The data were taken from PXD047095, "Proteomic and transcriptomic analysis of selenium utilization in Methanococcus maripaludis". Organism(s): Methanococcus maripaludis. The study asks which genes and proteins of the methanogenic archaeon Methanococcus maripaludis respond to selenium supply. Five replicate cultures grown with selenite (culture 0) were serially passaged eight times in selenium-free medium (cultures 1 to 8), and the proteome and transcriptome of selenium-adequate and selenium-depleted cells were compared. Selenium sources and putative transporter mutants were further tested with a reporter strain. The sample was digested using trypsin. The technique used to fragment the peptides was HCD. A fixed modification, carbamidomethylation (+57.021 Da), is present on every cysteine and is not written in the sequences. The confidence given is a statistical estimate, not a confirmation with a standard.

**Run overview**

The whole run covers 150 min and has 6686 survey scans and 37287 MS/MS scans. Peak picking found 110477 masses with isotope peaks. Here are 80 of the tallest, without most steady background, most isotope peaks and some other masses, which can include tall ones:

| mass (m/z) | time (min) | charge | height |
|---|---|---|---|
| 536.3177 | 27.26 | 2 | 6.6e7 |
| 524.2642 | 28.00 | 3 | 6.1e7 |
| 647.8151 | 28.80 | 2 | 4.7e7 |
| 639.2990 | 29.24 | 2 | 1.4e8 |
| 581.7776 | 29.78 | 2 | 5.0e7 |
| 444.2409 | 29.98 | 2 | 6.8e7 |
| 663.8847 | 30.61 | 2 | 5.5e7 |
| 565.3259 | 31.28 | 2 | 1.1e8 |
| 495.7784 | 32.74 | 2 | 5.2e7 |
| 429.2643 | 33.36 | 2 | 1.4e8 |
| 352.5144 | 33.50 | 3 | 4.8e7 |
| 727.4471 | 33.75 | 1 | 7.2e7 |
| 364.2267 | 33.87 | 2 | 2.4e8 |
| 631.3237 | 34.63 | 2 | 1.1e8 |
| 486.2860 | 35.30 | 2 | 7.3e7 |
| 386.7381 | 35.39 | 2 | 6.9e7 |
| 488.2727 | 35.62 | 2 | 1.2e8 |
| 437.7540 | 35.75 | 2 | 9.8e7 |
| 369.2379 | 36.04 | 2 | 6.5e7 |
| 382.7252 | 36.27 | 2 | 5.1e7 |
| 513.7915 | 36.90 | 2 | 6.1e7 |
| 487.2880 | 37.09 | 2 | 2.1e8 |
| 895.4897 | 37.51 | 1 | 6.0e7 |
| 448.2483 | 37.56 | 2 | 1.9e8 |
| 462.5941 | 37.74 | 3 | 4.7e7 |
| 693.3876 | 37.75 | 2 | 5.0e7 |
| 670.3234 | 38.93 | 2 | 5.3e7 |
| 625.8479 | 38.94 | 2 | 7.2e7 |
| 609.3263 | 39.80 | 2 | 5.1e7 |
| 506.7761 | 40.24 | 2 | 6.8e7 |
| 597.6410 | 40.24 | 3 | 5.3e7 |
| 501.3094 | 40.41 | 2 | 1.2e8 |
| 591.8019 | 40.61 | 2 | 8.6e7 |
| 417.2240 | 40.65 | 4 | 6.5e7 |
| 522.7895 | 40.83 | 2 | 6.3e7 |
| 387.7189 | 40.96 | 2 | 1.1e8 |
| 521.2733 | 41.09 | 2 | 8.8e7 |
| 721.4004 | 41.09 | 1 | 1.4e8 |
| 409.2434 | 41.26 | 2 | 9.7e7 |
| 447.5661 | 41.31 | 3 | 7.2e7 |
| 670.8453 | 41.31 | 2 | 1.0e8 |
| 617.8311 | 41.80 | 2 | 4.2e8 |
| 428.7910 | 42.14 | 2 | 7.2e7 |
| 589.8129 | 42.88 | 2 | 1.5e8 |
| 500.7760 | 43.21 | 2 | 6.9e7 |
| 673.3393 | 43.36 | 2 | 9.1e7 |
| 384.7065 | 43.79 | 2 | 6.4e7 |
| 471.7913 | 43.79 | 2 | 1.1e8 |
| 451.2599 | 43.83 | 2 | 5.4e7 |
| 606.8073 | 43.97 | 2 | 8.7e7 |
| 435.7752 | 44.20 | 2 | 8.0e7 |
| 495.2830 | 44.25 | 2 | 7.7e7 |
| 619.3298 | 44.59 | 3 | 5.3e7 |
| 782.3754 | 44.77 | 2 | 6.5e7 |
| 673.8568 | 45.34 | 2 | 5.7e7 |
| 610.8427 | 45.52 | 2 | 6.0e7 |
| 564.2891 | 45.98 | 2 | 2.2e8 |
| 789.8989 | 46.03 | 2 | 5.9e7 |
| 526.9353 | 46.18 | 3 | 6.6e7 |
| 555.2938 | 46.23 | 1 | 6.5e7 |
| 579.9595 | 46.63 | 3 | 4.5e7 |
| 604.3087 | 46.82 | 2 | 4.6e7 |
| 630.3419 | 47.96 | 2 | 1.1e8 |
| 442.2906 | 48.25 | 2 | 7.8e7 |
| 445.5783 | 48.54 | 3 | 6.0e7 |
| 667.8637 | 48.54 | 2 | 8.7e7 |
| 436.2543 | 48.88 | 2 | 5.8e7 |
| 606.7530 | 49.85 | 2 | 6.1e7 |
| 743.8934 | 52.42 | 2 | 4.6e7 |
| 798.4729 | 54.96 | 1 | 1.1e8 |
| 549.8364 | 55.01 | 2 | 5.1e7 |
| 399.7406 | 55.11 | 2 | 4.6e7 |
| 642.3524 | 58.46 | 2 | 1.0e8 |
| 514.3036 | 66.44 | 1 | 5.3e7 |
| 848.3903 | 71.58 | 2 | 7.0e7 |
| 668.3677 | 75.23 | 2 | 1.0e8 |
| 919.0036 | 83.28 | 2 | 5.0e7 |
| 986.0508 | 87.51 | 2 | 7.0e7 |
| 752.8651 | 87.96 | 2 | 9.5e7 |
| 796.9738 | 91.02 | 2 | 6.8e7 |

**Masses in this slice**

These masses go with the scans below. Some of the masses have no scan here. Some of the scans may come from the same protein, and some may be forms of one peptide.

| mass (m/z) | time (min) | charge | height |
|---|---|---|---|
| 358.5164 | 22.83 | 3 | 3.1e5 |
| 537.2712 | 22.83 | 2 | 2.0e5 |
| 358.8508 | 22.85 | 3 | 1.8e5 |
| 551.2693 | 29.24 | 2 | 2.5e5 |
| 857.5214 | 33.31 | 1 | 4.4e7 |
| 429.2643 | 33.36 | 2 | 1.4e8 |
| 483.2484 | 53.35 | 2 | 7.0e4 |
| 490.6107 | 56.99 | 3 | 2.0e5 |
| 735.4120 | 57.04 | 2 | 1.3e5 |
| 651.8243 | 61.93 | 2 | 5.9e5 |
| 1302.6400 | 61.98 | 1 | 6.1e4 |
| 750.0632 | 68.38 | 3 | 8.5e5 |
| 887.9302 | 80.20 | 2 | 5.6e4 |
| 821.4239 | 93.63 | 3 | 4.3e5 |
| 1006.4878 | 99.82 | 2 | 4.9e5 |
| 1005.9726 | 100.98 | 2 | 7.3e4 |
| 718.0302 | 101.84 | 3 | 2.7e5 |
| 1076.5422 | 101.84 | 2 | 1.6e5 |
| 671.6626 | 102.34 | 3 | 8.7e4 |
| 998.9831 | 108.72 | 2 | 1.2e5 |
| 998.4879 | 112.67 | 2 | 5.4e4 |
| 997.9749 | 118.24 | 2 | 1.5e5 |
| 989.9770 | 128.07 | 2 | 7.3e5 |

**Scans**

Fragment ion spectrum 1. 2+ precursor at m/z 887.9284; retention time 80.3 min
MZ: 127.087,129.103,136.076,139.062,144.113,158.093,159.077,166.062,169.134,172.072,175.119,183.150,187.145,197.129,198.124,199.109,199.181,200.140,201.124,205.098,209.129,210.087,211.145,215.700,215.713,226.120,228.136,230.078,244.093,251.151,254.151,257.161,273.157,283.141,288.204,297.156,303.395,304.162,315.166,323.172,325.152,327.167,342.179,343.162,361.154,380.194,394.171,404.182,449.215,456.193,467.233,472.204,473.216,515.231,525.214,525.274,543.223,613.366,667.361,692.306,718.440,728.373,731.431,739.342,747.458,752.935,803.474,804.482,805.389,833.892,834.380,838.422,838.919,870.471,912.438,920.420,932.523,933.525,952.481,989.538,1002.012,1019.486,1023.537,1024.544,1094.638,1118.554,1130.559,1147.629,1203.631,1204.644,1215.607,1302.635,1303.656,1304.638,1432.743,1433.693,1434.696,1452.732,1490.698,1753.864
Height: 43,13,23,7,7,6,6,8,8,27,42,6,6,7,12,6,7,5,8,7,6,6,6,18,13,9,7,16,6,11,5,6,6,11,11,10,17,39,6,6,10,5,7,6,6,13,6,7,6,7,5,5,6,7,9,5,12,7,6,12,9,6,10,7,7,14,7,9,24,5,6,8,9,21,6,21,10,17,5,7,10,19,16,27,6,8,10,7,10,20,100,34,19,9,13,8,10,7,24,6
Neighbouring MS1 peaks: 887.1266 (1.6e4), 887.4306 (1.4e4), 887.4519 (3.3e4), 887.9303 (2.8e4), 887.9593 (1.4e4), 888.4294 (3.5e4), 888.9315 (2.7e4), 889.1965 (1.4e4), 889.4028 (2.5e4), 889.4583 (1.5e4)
Proposed peptides:
#1 GNIGMSPVVDLCLDER | confident, 98%
Ions assigned: {"158.093": "y1-NH3", "172.072": "b2", "175.119": "y1", "257.161": "a3", "304.162": "y2", "325.152": "b4-NH3", "342.179": "b4", "456.193": "b5-NH3", "473.216": "b5", "543.223": "b6-NH3", "692.306": "y5", "739.342": "b8-NH3", "805.389": "y6", "838.422": "b9-NH3", "920.420": "y7", "1019.486": "y8", "1118.554": "y9", "1215.607": "y10", "1302.635": "y11", "1433.693": "y12", "1434.696": "y12+i", "1490.698": "y13"}

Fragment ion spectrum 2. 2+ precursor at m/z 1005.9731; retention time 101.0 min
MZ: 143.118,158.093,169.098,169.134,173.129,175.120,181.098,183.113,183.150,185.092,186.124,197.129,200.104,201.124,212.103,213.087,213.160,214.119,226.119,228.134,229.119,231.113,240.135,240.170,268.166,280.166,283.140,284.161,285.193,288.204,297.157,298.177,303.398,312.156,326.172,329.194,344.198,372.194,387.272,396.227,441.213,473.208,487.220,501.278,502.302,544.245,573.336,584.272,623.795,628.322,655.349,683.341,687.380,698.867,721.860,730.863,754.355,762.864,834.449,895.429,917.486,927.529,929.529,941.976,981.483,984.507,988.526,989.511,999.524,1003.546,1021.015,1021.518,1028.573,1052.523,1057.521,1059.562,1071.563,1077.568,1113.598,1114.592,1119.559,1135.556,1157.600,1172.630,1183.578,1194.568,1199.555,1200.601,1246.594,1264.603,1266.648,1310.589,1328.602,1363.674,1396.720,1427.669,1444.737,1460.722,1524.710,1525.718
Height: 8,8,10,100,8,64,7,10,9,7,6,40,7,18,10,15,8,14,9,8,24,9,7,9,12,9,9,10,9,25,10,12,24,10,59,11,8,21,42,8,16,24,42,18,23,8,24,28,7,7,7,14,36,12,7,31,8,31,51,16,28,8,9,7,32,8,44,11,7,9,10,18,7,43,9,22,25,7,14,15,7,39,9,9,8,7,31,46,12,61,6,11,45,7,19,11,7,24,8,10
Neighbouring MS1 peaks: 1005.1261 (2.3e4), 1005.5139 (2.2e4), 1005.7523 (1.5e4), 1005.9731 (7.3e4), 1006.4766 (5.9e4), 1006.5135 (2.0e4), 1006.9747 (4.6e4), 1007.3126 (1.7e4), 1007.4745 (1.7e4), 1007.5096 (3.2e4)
Proposed peptides:
#1 (-17.03)-QFLDPVEM(+15.99)AM(+15.99)FNADVIR | confident, 99%
Ions assigned: {"158.093": "y1-NH3", "175.120": "y1", "231.113": "a2", "288.204": "y2", "312.156": "internal DPV", "326.172": "internal LDP", "344.198": "a3", "372.194": "b3", "387.272": "y3", "473.208": "internal PVEM(+15.99)", "487.220": "b4", "502.302": "y4", "544.245": "internal PVEM(+15.99)A", "573.336": "y5", "584.272": "b5", "655.349": "a6", "683.341": "b6", "687.380": "y6", "730.863": "y13-CH4SO^2", "754.355": "y13-NH3^2", "762.864": "y13^2", "834.449": "y7", "917.486": "y8-CH4SO", "981.483": "y8", "988.526": "y9-CH4SO", "1052.523": "y9", "1135.556": "y10-CH4SO", "1199.555": "y10", "1264.603": "y11-CH4SO", "1310.589": "y11-H2O", "1328.602": "y11", "1363.674": "y12-CH4SO", "1427.669": "y12", "1460.722": "y13-CH4SO", "1524.710": "y13", "1525.718": "y13+i"}

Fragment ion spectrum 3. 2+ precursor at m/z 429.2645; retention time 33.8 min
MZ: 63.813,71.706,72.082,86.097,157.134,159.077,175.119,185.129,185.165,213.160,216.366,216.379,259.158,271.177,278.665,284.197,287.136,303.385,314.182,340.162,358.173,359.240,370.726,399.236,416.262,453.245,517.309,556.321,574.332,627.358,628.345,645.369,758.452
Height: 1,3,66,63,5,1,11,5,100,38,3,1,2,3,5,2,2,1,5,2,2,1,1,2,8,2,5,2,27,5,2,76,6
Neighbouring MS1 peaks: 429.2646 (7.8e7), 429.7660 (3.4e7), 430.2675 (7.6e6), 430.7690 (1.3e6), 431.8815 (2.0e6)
Proposed peptides:
#1 VLAGTGALR | confident, 99%
Ions assigned: {"72.082": "imm(V)", "86.097": "imm(L/I)", "157.134": "internal LA-CO", "159.077": "internal GT", "175.119": "y1", "185.129": "internal LA", "185.165": "a2", "213.160": "b2", "259.158": "y5^2", "271.177": "y2-NH3", "278.665": "y6-H2O^2", "284.197": "b3", "287.136": "internal AGTG", "314.182": "y7-H2O^2", "359.240": "y3", "370.726": "y8-H2O^2", "399.236": "y4-NH3", "416.262": "y4", "517.309": "y5", "556.321": "y6-H2O", "574.332": "y6", "627.358": "y7-H2O", "628.345": "y7-NH3", "645.369": "y7", "758.452": "y8"}

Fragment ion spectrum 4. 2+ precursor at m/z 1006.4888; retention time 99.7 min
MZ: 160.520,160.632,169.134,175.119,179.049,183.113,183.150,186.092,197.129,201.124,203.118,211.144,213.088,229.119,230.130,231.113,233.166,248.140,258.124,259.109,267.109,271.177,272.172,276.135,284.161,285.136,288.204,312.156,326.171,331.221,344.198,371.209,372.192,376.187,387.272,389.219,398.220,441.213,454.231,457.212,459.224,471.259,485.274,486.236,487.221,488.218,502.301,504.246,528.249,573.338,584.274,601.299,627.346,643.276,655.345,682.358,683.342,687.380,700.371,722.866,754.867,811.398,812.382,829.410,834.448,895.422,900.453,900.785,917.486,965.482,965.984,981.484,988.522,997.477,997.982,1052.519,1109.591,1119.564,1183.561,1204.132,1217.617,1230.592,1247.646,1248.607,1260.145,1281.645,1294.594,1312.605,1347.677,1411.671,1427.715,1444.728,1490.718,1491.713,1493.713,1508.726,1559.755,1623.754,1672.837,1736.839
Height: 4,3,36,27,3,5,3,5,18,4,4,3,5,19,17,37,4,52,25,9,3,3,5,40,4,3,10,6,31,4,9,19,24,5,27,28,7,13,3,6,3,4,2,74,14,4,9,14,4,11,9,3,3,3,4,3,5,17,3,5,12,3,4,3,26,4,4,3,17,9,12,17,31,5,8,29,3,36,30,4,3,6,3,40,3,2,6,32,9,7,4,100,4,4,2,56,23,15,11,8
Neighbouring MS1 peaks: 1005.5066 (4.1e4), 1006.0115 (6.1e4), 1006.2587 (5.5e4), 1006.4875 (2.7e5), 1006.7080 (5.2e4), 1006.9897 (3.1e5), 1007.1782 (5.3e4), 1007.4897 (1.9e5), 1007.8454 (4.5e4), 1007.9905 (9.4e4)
Relative to scan 2, the neutral mass is about 1.03 Da heavier. Shared peaks include that scan's y2, y3, y4, y5, y6, y7, y8 and y9.
Proposed peptides:
#1 QFLDPVEMAM(+15.99)FNADVIR | confident, 99%
Ions assigned: {"169.134": "internal PV-CO", "175.119": "y1", "197.129": "internal PV", "201.124": "internal LD-CO", "213.088": "internal DP", "229.119": "internal LD", "248.140": "a2", "258.124": "b2-H2O", "259.109": "b2-NH3", "271.177": "y2-NH3", "276.135": "b2", "288.204": "y2", "312.156": "internal DPV", "326.171": "internal LDP", "371.209": "b3-H2O", "372.192": "b3-NH3", "376.187": "internal FLD", "387.272": "y3", "389.219": "b3", "457.212": "internal PVEM", "485.274": "y4-NH3", "486.236": "b4-H2O", "487.221": "b4-NH3", "502.301": "y4", "504.246": "b4", "528.249": "internal PVEMA", "573.338": "y5", "584.274": "b5-NH3", "601.299": "b5", "682.358": "b6-H2O", "683.342": "b6-NH3", "687.380": "y6", "700.371": "b6", "722.866": "y13-CH4SO^2", "754.867": "y13^2", "811.398": "b7-H2O", "812.382": "y14^2", "829.410": "b7", "834.448": "y7", "917.486": "y8-CH4SO", "981.484": "y8", "988.522": "y9-CH4SO", "997.477": "p-H2O^2", "997.982": "p-NH3^2", "1052.519": "y9", "1119.564": "y10-CH4SO", "1183.561": "y10", "1248.607": "y11-CH4SO", "1294.594": "y11-H2O", "1312.605": "y11", "1347.677": "y12-CH4SO", "1411.671": "y12", "1444.728": "y13-CH4SO", "1490.718": "y13-H2O", "1491.713": "y13-NH3", "1508.726": "y13", "1559.755": "y14-CH4SO", "1623.754": "y14", "1672.837": "y15-CH4SO", "1736.839": "y15"}

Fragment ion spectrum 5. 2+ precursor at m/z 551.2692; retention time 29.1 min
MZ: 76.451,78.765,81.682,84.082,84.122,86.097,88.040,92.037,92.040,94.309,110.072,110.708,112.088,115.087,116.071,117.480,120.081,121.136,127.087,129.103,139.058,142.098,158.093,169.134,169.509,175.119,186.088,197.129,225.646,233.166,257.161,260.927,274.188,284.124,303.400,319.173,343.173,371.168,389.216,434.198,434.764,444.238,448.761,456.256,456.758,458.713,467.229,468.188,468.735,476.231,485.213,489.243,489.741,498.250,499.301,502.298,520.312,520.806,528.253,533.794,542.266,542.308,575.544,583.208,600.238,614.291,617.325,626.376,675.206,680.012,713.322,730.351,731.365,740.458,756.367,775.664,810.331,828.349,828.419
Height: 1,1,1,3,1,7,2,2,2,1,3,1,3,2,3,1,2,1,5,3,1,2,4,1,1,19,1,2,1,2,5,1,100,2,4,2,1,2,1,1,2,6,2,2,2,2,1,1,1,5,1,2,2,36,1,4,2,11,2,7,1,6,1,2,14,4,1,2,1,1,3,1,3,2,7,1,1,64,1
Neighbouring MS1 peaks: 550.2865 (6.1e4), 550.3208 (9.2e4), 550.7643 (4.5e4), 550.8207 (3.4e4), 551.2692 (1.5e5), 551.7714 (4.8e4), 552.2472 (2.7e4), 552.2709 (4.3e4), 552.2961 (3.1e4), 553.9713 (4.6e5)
Proposed peptides:
#1 (+27.99)-ADRNDIDVR | likely, 80%
Ions assigned: {"86.097": "imm(L/I)", "88.040": "imm(D)", "112.088": "imm(R-NH3)", "158.093": "y1-NH3", "175.119": "y1", "257.161": "y2-NH3", "274.188": "y2", "343.173": "a3", "371.168": "b3", "389.216": "y3", "444.238": "y7^2", "468.188": "b4-NH3", "485.213": "b4", "502.298": "y4", "542.266": "p-H2O^2", "583.208": "b5-NH3", "600.238": "b5", "617.325": "y5", "713.322": "b6", "731.365": "y6", "810.331": "b7-H2O", "828.349": "b7"}

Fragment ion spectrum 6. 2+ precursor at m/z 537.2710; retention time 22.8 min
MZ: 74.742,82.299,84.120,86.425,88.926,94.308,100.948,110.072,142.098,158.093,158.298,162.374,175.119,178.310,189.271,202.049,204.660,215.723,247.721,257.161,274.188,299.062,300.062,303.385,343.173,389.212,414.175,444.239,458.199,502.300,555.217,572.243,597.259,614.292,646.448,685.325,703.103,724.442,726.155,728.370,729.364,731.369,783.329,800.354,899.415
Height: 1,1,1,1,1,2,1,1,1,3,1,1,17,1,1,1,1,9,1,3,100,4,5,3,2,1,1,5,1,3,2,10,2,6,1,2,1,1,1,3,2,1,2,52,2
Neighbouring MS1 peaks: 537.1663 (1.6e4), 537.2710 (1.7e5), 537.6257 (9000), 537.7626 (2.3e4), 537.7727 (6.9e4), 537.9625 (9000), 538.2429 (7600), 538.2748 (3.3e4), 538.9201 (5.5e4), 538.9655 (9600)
Proposed peptides:
#1 ADRNDIDVR | confident, 99%
Ions assigned: {"158.093": "y1-NH3", "175.119": "y1", "257.161": "y2-NH3", "274.188": "y2", "343.173": "b3", "389.212": "y3", "444.239": "y7^2", "502.300": "y4", "555.217": "b5-NH3", "572.243": "b5", "685.325": "b6", "731.369": "y6", "783.329": "b7-NH3", "800.354": "b7", "899.415": "b8"}

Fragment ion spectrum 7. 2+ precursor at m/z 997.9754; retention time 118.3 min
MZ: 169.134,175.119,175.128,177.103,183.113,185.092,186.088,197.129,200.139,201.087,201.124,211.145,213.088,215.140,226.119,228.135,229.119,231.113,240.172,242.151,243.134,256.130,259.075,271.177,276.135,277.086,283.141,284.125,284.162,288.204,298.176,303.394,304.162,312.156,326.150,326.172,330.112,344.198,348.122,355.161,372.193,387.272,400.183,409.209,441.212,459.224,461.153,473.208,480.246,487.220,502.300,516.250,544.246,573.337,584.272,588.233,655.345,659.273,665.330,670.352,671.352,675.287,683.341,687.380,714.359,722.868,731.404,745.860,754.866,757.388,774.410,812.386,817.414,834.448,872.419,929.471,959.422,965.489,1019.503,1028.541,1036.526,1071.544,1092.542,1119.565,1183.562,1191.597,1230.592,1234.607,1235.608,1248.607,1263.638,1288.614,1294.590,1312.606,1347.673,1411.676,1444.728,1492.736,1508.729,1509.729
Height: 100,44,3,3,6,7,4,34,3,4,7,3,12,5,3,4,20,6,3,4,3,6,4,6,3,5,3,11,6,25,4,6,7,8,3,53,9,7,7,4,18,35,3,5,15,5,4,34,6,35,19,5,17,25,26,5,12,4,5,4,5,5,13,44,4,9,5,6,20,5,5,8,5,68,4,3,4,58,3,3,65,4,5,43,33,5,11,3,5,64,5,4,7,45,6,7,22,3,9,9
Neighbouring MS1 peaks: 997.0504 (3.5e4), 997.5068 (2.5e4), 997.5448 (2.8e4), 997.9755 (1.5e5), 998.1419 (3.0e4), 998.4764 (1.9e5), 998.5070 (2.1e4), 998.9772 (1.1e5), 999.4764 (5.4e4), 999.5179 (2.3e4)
Relative to scan 2, this peptide measures about 16.00 Da lighter. Recurring here: scan 2's b6, y1, y2, y3, y4, y5, y6 and y7. Moved by the same mass: scan 2's y8 to 965.489, y9 to 1036.526, y10 to 1183.562, y11 to 1312.606, y12 to 1411.676.
Proposed peptides:
#1 (-17.03)-QFLDPVEM(+15.99)AMFNADVIR | confident, 99%
Ions assigned: {"169.134": "internal PV-CO", "175.119": "y1", "185.092": "internal DP-CO", "186.088": "internal NA", "197.129": "internal PV", "201.124": "internal LD-CO", "213.088": "internal DP", "229.119": "internal LD", "231.113": "a2", "259.075": "internal EM(+15.99)-H2O", "271.177": "y2-NH3", "277.086": "internal EM(+15.99)", "288.204": "y2", "312.156": "internal DPV", "326.172": "internal LDP", "330.112": "internal EM(+15.99)A-H2O", "344.198": "a3", "348.122": "internal EM(+15.99)A", "372.193": "b3", "387.272": "y3", "400.183": "internal NADV", "459.224": "a4", "473.208": "internal PVEM(+15.99)", "487.220": "b4", "502.300": "y4", "544.246": "internal PVEM(+15.99)A", "573.337": "y5", "584.272": "b5", "655.345": "a6", "665.330": "b6-H2O", "670.352": "y6-NH3", "675.287": "internal PVEM(+15.99)AM", "683.341": "b6", "687.380": "y6", "722.868": "y13-CH4SO^2", "745.860": "y13-H2O^2", "754.866": "y13^2", "812.386": "b7", "834.448": "y7", "959.422": "b8", "965.489": "y8", "1019.503": "y9-NH3", "1036.526": "y9", "1119.565": "y10-CH4SO", "1183.562": "y10", "1248.607": "y11-CH4SO", "1294.590": "y11-H2O", "1312.606": "y11", "1347.673": "y12-CH4SO", "1411.676": "y12", "1444.728": "y13-CH4SO", "1508.729": "y13", "1509.729": "y13+i"}

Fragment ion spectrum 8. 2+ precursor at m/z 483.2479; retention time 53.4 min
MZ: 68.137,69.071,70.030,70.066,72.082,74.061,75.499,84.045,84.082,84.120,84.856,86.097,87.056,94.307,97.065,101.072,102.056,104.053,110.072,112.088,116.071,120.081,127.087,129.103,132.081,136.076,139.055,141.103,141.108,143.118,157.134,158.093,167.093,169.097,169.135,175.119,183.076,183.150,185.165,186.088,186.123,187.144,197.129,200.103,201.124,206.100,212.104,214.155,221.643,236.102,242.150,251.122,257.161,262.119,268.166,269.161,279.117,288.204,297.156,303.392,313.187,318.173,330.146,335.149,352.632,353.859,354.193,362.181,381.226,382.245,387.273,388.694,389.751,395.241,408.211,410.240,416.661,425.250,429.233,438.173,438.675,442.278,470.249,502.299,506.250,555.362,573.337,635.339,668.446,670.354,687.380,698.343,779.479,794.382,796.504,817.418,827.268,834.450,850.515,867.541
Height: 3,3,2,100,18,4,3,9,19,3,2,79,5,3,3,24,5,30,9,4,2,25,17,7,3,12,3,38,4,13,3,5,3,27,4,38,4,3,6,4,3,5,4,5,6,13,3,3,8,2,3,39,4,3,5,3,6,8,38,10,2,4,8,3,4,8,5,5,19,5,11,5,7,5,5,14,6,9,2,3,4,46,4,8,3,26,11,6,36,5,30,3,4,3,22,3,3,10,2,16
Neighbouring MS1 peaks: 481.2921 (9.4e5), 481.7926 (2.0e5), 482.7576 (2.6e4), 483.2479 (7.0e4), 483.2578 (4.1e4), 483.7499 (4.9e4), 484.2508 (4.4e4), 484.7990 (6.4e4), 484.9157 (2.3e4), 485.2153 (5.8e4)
Compared with scan 4, this peptide measures about 1046.48 Da lighter. The peaks in common include that scan's y1, y2, y3, y4, y5, y6 and y7.
Proposed peptides:
#1 MFNADVIR | confident, 99%
Ions assigned: {"72.082": "imm(V)", "86.097": "imm(L/I)", "87.056": "imm(N)", "104.053": "imm(M)", "112.088": "imm(R-NH3)", "120.081": "imm(F)", "158.093": "y1-NH3", "175.119": "y1", "251.122": "a2", "279.117": "b2", "288.204": "y2", "387.273": "y3", "502.299": "y4", "573.337": "y5", "670.354": "y6-NH3", "687.380": "y6", "817.418": "y7-NH3", "834.450": "y7"}

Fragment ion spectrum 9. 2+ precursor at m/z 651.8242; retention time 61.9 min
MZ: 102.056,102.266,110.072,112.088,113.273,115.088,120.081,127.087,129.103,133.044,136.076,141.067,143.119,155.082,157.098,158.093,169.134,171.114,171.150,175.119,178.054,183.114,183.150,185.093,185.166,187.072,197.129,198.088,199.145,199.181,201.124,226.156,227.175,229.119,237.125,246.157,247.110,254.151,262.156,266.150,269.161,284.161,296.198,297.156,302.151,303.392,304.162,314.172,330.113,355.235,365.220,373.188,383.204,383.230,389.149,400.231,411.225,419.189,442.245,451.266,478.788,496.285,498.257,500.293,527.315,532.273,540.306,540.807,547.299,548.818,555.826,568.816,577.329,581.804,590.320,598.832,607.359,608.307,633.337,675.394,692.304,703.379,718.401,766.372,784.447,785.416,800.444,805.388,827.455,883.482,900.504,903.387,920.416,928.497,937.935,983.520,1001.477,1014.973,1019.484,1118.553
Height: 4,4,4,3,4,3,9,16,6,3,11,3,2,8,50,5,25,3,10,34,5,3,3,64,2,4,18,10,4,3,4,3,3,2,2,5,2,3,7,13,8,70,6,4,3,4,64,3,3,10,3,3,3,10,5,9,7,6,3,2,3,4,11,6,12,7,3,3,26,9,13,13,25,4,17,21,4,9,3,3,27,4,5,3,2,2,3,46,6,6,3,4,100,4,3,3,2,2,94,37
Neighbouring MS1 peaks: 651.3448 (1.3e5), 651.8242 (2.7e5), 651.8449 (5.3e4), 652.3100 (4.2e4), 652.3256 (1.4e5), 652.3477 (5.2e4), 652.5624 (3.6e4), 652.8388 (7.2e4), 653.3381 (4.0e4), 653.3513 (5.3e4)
Against scan 1, the neutral mass is about 472.21 Da lighter. Shared peaks include scan 1's y1, y2, y5, y6, y7, y8 and y9.
Proposed peptides:
#1 SPVVDLCLDER | confident, 99%
Ions assigned: {"102.056": "imm(E)", "112.088": "imm(R-NH3)", "133.044": "imm(C(cam))", "157.098": "a2", "158.093": "y1-NH3", "169.134": "internal PV-CO", "171.150": "internal VV-CO", "175.119": "y1", "185.093": "b2", "197.129": "internal PV", "199.145": "internal VV", "201.124": "internal DL-CO", "229.119": "internal DL", "266.150": "b3-H2O", "284.161": "b3", "296.198": "internal PVV", "304.162": "y2", "314.172": "internal VVD", "355.235": "a4", "365.220": "b4-H2O", "383.230": "b4", "389.149": "internal DLC", "411.225": "internal PVVD", "419.189": "y3", "498.257": "b5", "532.273": "y4", "608.307": "y10^2", "692.304": "y5", "805.388": "y6", "903.387": "y7-NH3", "920.416": "y7", "1001.477": "y8-H2O", "1019.484": "y8", "1118.553": "y9"}

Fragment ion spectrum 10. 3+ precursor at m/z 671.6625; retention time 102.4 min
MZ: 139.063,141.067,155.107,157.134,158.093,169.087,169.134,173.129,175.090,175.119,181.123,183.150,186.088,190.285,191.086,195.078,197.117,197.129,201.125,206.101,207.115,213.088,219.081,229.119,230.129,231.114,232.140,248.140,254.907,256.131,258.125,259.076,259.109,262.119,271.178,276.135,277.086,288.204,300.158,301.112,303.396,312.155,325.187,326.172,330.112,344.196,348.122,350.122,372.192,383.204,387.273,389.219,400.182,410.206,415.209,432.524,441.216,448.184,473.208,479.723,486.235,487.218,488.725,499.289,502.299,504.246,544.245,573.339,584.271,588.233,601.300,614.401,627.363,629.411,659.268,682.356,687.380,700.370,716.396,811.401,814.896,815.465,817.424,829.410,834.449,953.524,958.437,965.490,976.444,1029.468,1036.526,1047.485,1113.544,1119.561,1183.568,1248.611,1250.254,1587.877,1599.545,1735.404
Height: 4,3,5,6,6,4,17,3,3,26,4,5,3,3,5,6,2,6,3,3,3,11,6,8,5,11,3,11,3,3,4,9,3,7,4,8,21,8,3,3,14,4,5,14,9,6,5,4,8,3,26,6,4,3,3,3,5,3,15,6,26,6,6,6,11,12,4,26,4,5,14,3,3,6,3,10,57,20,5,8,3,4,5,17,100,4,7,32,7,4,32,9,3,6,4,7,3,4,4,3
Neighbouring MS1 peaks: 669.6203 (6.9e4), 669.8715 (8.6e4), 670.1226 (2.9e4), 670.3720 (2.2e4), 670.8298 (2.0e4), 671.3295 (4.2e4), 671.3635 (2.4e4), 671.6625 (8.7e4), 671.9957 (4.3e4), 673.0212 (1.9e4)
Proposed peptides:
#1 QFLDPVEM(+15.99)AMFNADVIR via the M+1 peak | confident, 99%
Ions assigned: {"158.093": "y1-NH3", "169.134": "internal PV-CO", "175.119": "y1", "186.088": "internal NA", "191.086": "internal M(+15.99)A-CO", "197.129": "internal PV", "201.125": "internal LD-CO", "213.088": "internal DP", "219.081": "internal M(+15.99)A", "229.119": "internal LD", "248.140": "a2", "258.125": "b2-H2O", "259.076": "internal EM(+15.99)-H2O", "259.109": "b2-NH3", "262.119": "internal FN", "271.178": "y2-NH3", "276.135": "b2", "277.086": "internal EM(+15.99)", "288.204": "y2", "312.155": "internal DPV", "326.172": "internal LDP", "330.112": "internal EM(+15.99)A-H2O", "344.196": "y6^2", "348.122": "internal EM(+15.99)A", "350.122": "internal M(+15.99)AM", "372.192": "b3-NH3", "387.273": "y3", "389.219": "b3", "400.182": "internal NADV", "448.184": "internal FNAD", "473.208": "internal PVEM(+15.99)", "486.235": "b4-H2O", "487.218": "b4-NH3", "502.299": "y4", "504.246": "b4", "544.245": "internal PVEM(+15.99)A", "573.339": "y5", "584.271": "b5-NH3", "601.300": "b5", "682.356": "b6-H2O", "687.380": "y6", "700.370": "b6", "811.401": "b7-H2O", "817.424": "y7-NH3", "829.410": "b7", "834.449": "y7", "958.437": "b8-H2O", "965.490": "y8", "976.444": "b8", "1029.468": "b9-H2O", "1036.526": "y9", "1047.485": "b9", "1119.561": "y10-CH4SO", "1183.568": "y10", "1248.611": "y11-CH4SO"}

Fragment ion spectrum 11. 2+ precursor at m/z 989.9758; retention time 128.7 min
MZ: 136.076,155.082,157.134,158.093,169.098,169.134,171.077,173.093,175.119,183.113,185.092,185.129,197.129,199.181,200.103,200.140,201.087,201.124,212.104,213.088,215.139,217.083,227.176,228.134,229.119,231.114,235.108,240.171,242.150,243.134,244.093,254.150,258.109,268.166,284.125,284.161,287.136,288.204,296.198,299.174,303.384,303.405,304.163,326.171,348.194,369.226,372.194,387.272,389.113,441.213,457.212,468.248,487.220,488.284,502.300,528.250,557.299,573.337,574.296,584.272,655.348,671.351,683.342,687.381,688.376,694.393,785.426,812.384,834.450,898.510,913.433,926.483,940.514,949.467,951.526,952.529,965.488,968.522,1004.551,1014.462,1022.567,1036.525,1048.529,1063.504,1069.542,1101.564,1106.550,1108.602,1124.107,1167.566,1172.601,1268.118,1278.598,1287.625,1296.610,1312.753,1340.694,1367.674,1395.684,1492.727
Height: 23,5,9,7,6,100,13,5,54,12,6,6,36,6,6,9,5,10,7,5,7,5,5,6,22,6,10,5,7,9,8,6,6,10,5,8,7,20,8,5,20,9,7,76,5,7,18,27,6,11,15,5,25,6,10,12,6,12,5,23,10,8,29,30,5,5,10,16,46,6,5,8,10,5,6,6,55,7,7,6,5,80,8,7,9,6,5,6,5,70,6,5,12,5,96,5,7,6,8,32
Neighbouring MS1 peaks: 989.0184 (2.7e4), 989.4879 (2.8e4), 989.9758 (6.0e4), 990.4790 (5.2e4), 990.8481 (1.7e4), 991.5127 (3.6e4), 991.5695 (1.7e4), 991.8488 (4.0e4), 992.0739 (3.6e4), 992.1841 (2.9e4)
Compared with scan 7, this peptide measures about 16.00 Da lighter. The peaks in common include scan 7's y2, y3, y4, y5, y6, y7, y8 and y9. Moved by the same mass: scan 7's y10 to 1167.566, y11 to 1296.610, y12 to 1395.684, y13 to 1492.727.
Proposed peptides:
#1 (-17.03)-QFLDPVEMAMFNADVIR | confident, 99%
Ions assigned: {"158.093": "y1-NH3", "169.134": "internal PV-CO", "175.119": "y1", "185.092": "internal DP-CO", "197.129": "internal PV", "201.124": "internal LD-CO", "213.088": "internal DP", "229.119": "internal LD", "231.114": "a2", "288.204": "y2", "326.171": "internal LDP", "372.194": "b3", "387.272": "y3", "457.212": "internal PVEM", "487.220": "b4", "502.300": "y4", "528.250": "internal PVEMA", "573.337": "y5", "584.272": "b5", "655.348": "a6", "683.342": "b6", "687.381": "y6", "812.384": "b7", "834.450": "y7", "965.488": "y8", "1014.462": "b9", "1036.525": "y9", "1167.566": "y10", "1278.598": "y11-H2O", "1296.610": "y11", "1395.684": "y12", "1492.727": "y13"}

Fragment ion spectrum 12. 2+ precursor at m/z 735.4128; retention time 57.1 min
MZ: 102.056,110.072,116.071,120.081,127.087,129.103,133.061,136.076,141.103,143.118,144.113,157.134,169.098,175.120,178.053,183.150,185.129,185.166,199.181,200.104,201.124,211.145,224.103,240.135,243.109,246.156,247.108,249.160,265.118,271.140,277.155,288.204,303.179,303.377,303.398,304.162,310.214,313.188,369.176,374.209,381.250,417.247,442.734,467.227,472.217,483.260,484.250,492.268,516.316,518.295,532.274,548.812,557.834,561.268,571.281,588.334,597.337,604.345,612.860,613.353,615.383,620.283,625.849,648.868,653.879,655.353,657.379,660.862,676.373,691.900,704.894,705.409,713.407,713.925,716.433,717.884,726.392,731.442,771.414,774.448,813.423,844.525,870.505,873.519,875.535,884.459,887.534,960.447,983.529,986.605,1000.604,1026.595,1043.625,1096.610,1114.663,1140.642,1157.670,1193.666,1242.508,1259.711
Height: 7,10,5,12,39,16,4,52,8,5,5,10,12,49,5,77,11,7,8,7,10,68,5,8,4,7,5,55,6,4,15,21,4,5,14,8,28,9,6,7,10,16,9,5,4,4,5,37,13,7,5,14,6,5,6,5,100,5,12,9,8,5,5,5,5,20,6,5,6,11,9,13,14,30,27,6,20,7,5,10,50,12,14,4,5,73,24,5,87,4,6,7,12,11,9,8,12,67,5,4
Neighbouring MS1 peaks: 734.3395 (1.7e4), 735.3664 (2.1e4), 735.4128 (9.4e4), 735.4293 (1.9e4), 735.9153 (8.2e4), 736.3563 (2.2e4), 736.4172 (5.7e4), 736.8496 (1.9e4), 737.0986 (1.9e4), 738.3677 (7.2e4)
Proposed peptides:
#1 YIPIVASAHETIR | confident, 98%
Ions assigned: {"102.056": "imm(E)", "110.072": "imm(H)", "136.076": "imm(Y)", "175.120": "y1", "183.150": "internal IP-CO", "211.145": "internal IP", "249.160": "a2", "277.155": "b2", "288.204": "y2", "310.214": "internal PIV", "374.209": "b3", "381.250": "internal PIVA", "442.734": "y8^2", "483.260": "y9-H2O^2", "492.268": "y9^2", "518.295": "y4", "548.812": "y10^2", "588.334": "y11-H2O^2", "597.337": "y11^2", "653.879": "y12^2", "655.353": "y5", "726.392": "y6", "813.423": "y7", "884.459": "y8", "983.529": "y9", "1096.610": "y10", "1193.666": "y11"}

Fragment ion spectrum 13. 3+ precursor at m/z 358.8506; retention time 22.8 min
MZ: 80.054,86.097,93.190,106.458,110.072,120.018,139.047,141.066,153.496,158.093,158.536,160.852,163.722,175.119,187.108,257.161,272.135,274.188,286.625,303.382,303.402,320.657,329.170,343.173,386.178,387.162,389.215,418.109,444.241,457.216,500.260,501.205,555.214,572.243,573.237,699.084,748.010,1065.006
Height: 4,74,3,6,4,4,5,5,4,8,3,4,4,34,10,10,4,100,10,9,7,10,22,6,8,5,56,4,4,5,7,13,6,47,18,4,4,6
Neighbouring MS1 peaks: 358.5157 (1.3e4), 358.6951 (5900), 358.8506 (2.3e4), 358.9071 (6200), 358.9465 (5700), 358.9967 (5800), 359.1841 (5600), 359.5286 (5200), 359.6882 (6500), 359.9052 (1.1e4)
Proposed peptides:
#1 ADRNDIDVR via the M+1 peak | confident, 99%
Ions assigned: {"86.097": "imm(L/I)", "158.093": "y1-NH3", "175.119": "y1", "257.161": "y2-NH3", "272.135": "internal DR", "274.188": "y2", "286.625": "b5^2", "343.173": "b3", "386.178": "internal DRN", "389.215": "y3", "444.241": "y7^2", "457.216": "b4", "501.205": "internal DRND", "555.214": "b5-NH3", "572.243": "b5"}

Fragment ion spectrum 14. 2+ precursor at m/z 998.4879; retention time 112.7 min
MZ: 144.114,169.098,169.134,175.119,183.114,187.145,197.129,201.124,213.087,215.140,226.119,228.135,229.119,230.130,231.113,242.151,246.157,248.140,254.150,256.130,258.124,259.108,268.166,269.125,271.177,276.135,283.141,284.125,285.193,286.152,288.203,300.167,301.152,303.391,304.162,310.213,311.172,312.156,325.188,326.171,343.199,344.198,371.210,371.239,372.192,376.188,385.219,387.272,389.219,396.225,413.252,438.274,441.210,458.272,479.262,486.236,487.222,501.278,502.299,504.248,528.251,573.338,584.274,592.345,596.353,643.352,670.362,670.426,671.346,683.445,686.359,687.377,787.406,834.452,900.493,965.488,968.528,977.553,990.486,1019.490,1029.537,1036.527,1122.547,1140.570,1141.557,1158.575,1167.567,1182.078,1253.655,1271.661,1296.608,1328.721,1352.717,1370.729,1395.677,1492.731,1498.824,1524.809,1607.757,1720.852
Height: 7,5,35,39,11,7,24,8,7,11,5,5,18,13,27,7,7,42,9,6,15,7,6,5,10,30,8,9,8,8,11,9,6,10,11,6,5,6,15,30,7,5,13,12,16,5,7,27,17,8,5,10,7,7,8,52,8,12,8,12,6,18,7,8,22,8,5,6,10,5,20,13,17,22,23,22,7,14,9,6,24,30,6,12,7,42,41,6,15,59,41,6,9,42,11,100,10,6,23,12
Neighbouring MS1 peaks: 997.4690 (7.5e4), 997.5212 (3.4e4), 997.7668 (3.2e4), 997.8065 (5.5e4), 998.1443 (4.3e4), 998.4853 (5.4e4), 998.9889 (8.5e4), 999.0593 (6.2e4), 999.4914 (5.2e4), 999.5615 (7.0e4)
Against scan 4, the neutral mass is about 16.00 Da lighter. Shared peaks include scan 4's b4, y1, y2, y3, y4, y5, y6 and y7. Shifted by that mass: that scan's y8 to 965.488, y9 to 1036.527, y10 to 1167.567, y11 to 1296.608, y12 to 1395.677.
Proposed peptides:
#1 QFLDPVEMAMFNADVIR | confident, 99%
Ions assigned: {"169.134": "internal PV-CO", "175.119": "y1", "197.129": "internal PV", "201.124": "internal LD-CO", "213.087": "internal DP", "229.119": "internal LD", "248.140": "a2", "258.124": "b2-H2O", "259.108": "b2-NH3", "271.177": "y2-NH3", "276.135": "b2", "288.203": "y2", "312.156": "internal DPV", "326.171": "internal LDP", "371.210": "b3-H2O", "372.192": "b3-NH3", "376.188": "internal FLD", "387.272": "y3", "389.219": "b3", "486.236": "b4-H2O", "487.222": "b4-NH3", "502.299": "y4", "504.248": "b4", "528.251": "internal PVEMA", "573.338": "y5", "584.274": "b5-NH3", "687.377": "y6", "834.452": "y7", "965.488": "y8", "1019.490": "y9-NH3", "1036.527": "y9", "1167.567": "y10", "1296.608": "y11", "1395.677": "y12", "1492.731": "y13", "1607.757": "y14", "1720.852": "y15"}

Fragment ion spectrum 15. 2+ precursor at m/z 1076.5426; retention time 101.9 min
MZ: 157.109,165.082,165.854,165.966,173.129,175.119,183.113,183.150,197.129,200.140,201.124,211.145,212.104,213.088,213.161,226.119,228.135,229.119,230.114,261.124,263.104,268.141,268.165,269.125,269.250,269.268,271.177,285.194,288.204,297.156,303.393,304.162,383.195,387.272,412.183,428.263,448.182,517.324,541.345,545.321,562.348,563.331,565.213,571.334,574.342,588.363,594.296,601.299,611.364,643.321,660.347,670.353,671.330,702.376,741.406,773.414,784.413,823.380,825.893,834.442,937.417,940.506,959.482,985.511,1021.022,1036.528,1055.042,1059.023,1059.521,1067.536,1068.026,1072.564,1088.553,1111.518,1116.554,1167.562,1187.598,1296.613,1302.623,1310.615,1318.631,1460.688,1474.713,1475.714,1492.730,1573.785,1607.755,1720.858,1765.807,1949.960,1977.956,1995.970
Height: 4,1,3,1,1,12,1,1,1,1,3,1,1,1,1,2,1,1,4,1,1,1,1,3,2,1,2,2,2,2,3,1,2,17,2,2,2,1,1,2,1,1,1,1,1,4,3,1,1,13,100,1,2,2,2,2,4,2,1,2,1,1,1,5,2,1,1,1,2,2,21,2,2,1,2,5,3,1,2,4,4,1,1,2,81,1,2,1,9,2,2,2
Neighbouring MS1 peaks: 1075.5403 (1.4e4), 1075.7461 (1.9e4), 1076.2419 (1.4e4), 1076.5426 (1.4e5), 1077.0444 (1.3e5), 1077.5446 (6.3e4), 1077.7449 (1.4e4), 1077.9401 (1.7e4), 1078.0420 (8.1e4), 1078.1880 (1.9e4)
Relative to scan 14, this peptide measures about 156.11 Da heavier. Recurring here: that scan's y2, y3, y7, y9, y10, y11, y13 and y14. Moved by the same mass: scan 14's b3 to 545.321 (b4 here), b4 to 660.347 (b5 here).
Proposed peptides:
#1 RQFLDPVEMAMFNADVIR | confident, 99%
Ions assigned: {"157.109": "y1-H2O", "175.119": "y1", "197.129": "internal PV", "201.124": "internal LD-CO", "213.088": "internal DP", "213.161": "internal VI", "229.119": "internal LD", "268.141": "b2-NH3", "271.177": "y2-NH3", "288.204": "y2", "387.272": "y3", "448.182": "internal FNAD", "517.324": "a4", "545.321": "b4", "594.296": "b10^2", "643.321": "b5-NH3", "660.347": "b5", "670.353": "y6-NH3", "825.893": "b14^2", "834.442": "y7", "985.511": "b8", "1036.528": "y9", "1067.536": "p-H2O^2", "1068.026": "p-NH3^2", "1088.553": "a9", "1116.554": "b9", "1167.562": "y10", "1187.598": "b10", "1296.613": "y11", "1318.631": "b11", "1474.713": "y13-H2O", "1475.714": "y13-NH3", "1492.730": "y13", "1607.755": "y14", "1765.807": "b15", "1949.960": "a17", "1977.956": "b17", "1995.970": "y17"}

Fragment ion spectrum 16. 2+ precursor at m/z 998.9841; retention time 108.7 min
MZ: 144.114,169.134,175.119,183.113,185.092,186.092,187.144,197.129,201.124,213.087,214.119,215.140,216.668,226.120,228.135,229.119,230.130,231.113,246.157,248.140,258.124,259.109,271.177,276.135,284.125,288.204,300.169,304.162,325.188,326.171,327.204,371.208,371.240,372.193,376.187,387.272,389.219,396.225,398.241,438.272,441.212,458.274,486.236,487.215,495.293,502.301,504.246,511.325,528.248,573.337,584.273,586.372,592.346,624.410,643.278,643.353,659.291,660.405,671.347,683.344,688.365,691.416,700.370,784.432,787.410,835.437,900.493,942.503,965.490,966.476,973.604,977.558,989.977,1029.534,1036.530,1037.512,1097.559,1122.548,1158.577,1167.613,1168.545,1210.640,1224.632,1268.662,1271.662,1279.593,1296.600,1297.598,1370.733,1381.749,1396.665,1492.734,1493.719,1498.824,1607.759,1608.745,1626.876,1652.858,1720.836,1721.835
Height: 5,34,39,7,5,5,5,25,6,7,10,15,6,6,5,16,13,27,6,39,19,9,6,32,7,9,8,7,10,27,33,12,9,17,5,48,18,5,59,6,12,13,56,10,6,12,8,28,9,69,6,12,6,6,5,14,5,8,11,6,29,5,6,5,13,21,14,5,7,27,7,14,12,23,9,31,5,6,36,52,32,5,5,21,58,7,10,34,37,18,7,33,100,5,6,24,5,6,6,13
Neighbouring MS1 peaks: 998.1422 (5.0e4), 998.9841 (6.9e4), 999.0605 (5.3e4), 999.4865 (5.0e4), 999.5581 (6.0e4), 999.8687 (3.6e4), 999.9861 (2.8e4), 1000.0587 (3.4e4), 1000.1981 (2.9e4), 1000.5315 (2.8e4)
Relative to scan 14, this peptide measures about 0.99 Da heavier. The peaks in common include that scan's b2, b3, b4, y1, y2, y3, y4 and y5. Moved by the same mass: scan 14's y6 to 688.365, y7 to 835.437, y8 to 966.476, y9 to 1037.512, y10 to 1168.545.
Proposed peptides:
#1 QFLDPVEMAMFN(+0.98)ADVIR | confident, 99%
Ions assigned: {"169.134": "internal PV-CO", "175.119": "y1", "185.092": "internal DP-CO", "197.129": "internal PV", "201.124": "internal LD-CO", "213.087": "internal DP", "229.119": "internal LD", "248.140": "a2", "258.124": "b2-H2O", "259.109": "b2-NH3", "271.177": "y2-NH3", "276.135": "b2", "288.204": "y2", "326.171": "internal LDP", "371.208": "b3-H2O", "372.193": "b3-NH3", "376.187": "internal FLD", "387.272": "y3", "389.219": "b3", "486.236": "b4-H2O", "502.301": "y4", "504.246": "b4", "528.248": "internal PVEMA", "573.337": "y5", "584.273": "b5-NH3", "659.291": "internal PVEMAM", "683.344": "b6-NH3", "688.365": "y6", "700.370": "b6", "835.437": "y7", "966.476": "y8", "989.977": "p-H2O^2", "1037.512": "y9", "1168.545": "y10", "1279.593": "y11-H2O", "1297.598": "y11", "1396.665": "y12", "1493.719": "y13", "1608.745": "y14", "1721.835": "y15"}

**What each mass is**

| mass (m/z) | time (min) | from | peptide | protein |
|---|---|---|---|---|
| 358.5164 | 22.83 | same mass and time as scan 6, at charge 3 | ADRNDIDVR | mtd |
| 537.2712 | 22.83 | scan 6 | ADRNDIDVR | mtd |
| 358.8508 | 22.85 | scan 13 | ADRNDIDVR via the M+1 peak | mtd |
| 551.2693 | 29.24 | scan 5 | (+27.99)-ADRNDIDVR (uncertain) | mtd, if the peptide is right |
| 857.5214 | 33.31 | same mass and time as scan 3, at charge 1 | VLAGTGALR | mtd |
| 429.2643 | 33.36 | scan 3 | VLAGTGALR | mtd |
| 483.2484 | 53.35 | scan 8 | MFNADVIR | mtd |
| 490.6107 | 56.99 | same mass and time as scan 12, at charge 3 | YIPIVASAHETIR | mtd |
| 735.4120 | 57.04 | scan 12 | YIPIVASAHETIR | mtd |
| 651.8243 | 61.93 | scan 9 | SPVVDLCLDER | mtd |
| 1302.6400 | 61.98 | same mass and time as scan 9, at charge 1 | SPVVDLCLDER | mtd |
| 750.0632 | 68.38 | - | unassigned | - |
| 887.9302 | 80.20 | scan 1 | GNIGMSPVVDLCLDER | mtd |
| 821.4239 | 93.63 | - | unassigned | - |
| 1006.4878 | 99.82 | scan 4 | QFLDPVEMAM(+15.99)FNADVIR | mtd |
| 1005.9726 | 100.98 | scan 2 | (-17.03)-QFLDPVEM(+15.99)AM(+15.99)FNADVIR | mtd |
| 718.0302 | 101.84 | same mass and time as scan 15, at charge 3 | RQFLDPVEMAMFNADVIR | mtd |
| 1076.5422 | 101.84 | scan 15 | RQFLDPVEMAMFNADVIR | mtd |
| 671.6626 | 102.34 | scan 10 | QFLDPVEM(+15.99)AMFNADVIR via the M+1 peak | mtd |
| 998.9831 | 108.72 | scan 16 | QFLDPVEMAMFN(+0.98)ADVIR | mtd |
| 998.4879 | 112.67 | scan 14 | QFLDPVEMAMFNADVIR | mtd |
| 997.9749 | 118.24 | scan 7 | (-17.03)-QFLDPVEM(+15.99)AMFNADVIR | mtd |
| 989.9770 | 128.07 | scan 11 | (-17.03)-QFLDPVEMAMFNADVIR | mtd |

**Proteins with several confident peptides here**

- Scans 1, 2, 3, 4, 6, 7, 8, 9, 10, 11, 12, 13, 14, 15 and 16: 8 peptides of F420-dependent methylenetetrahydromethanopterin dehydrogenase (mtd, Q6M099). These scans cover residues 11-35, 125-151 and 224-236 of its 277 residues. Scan 5 may belong here too.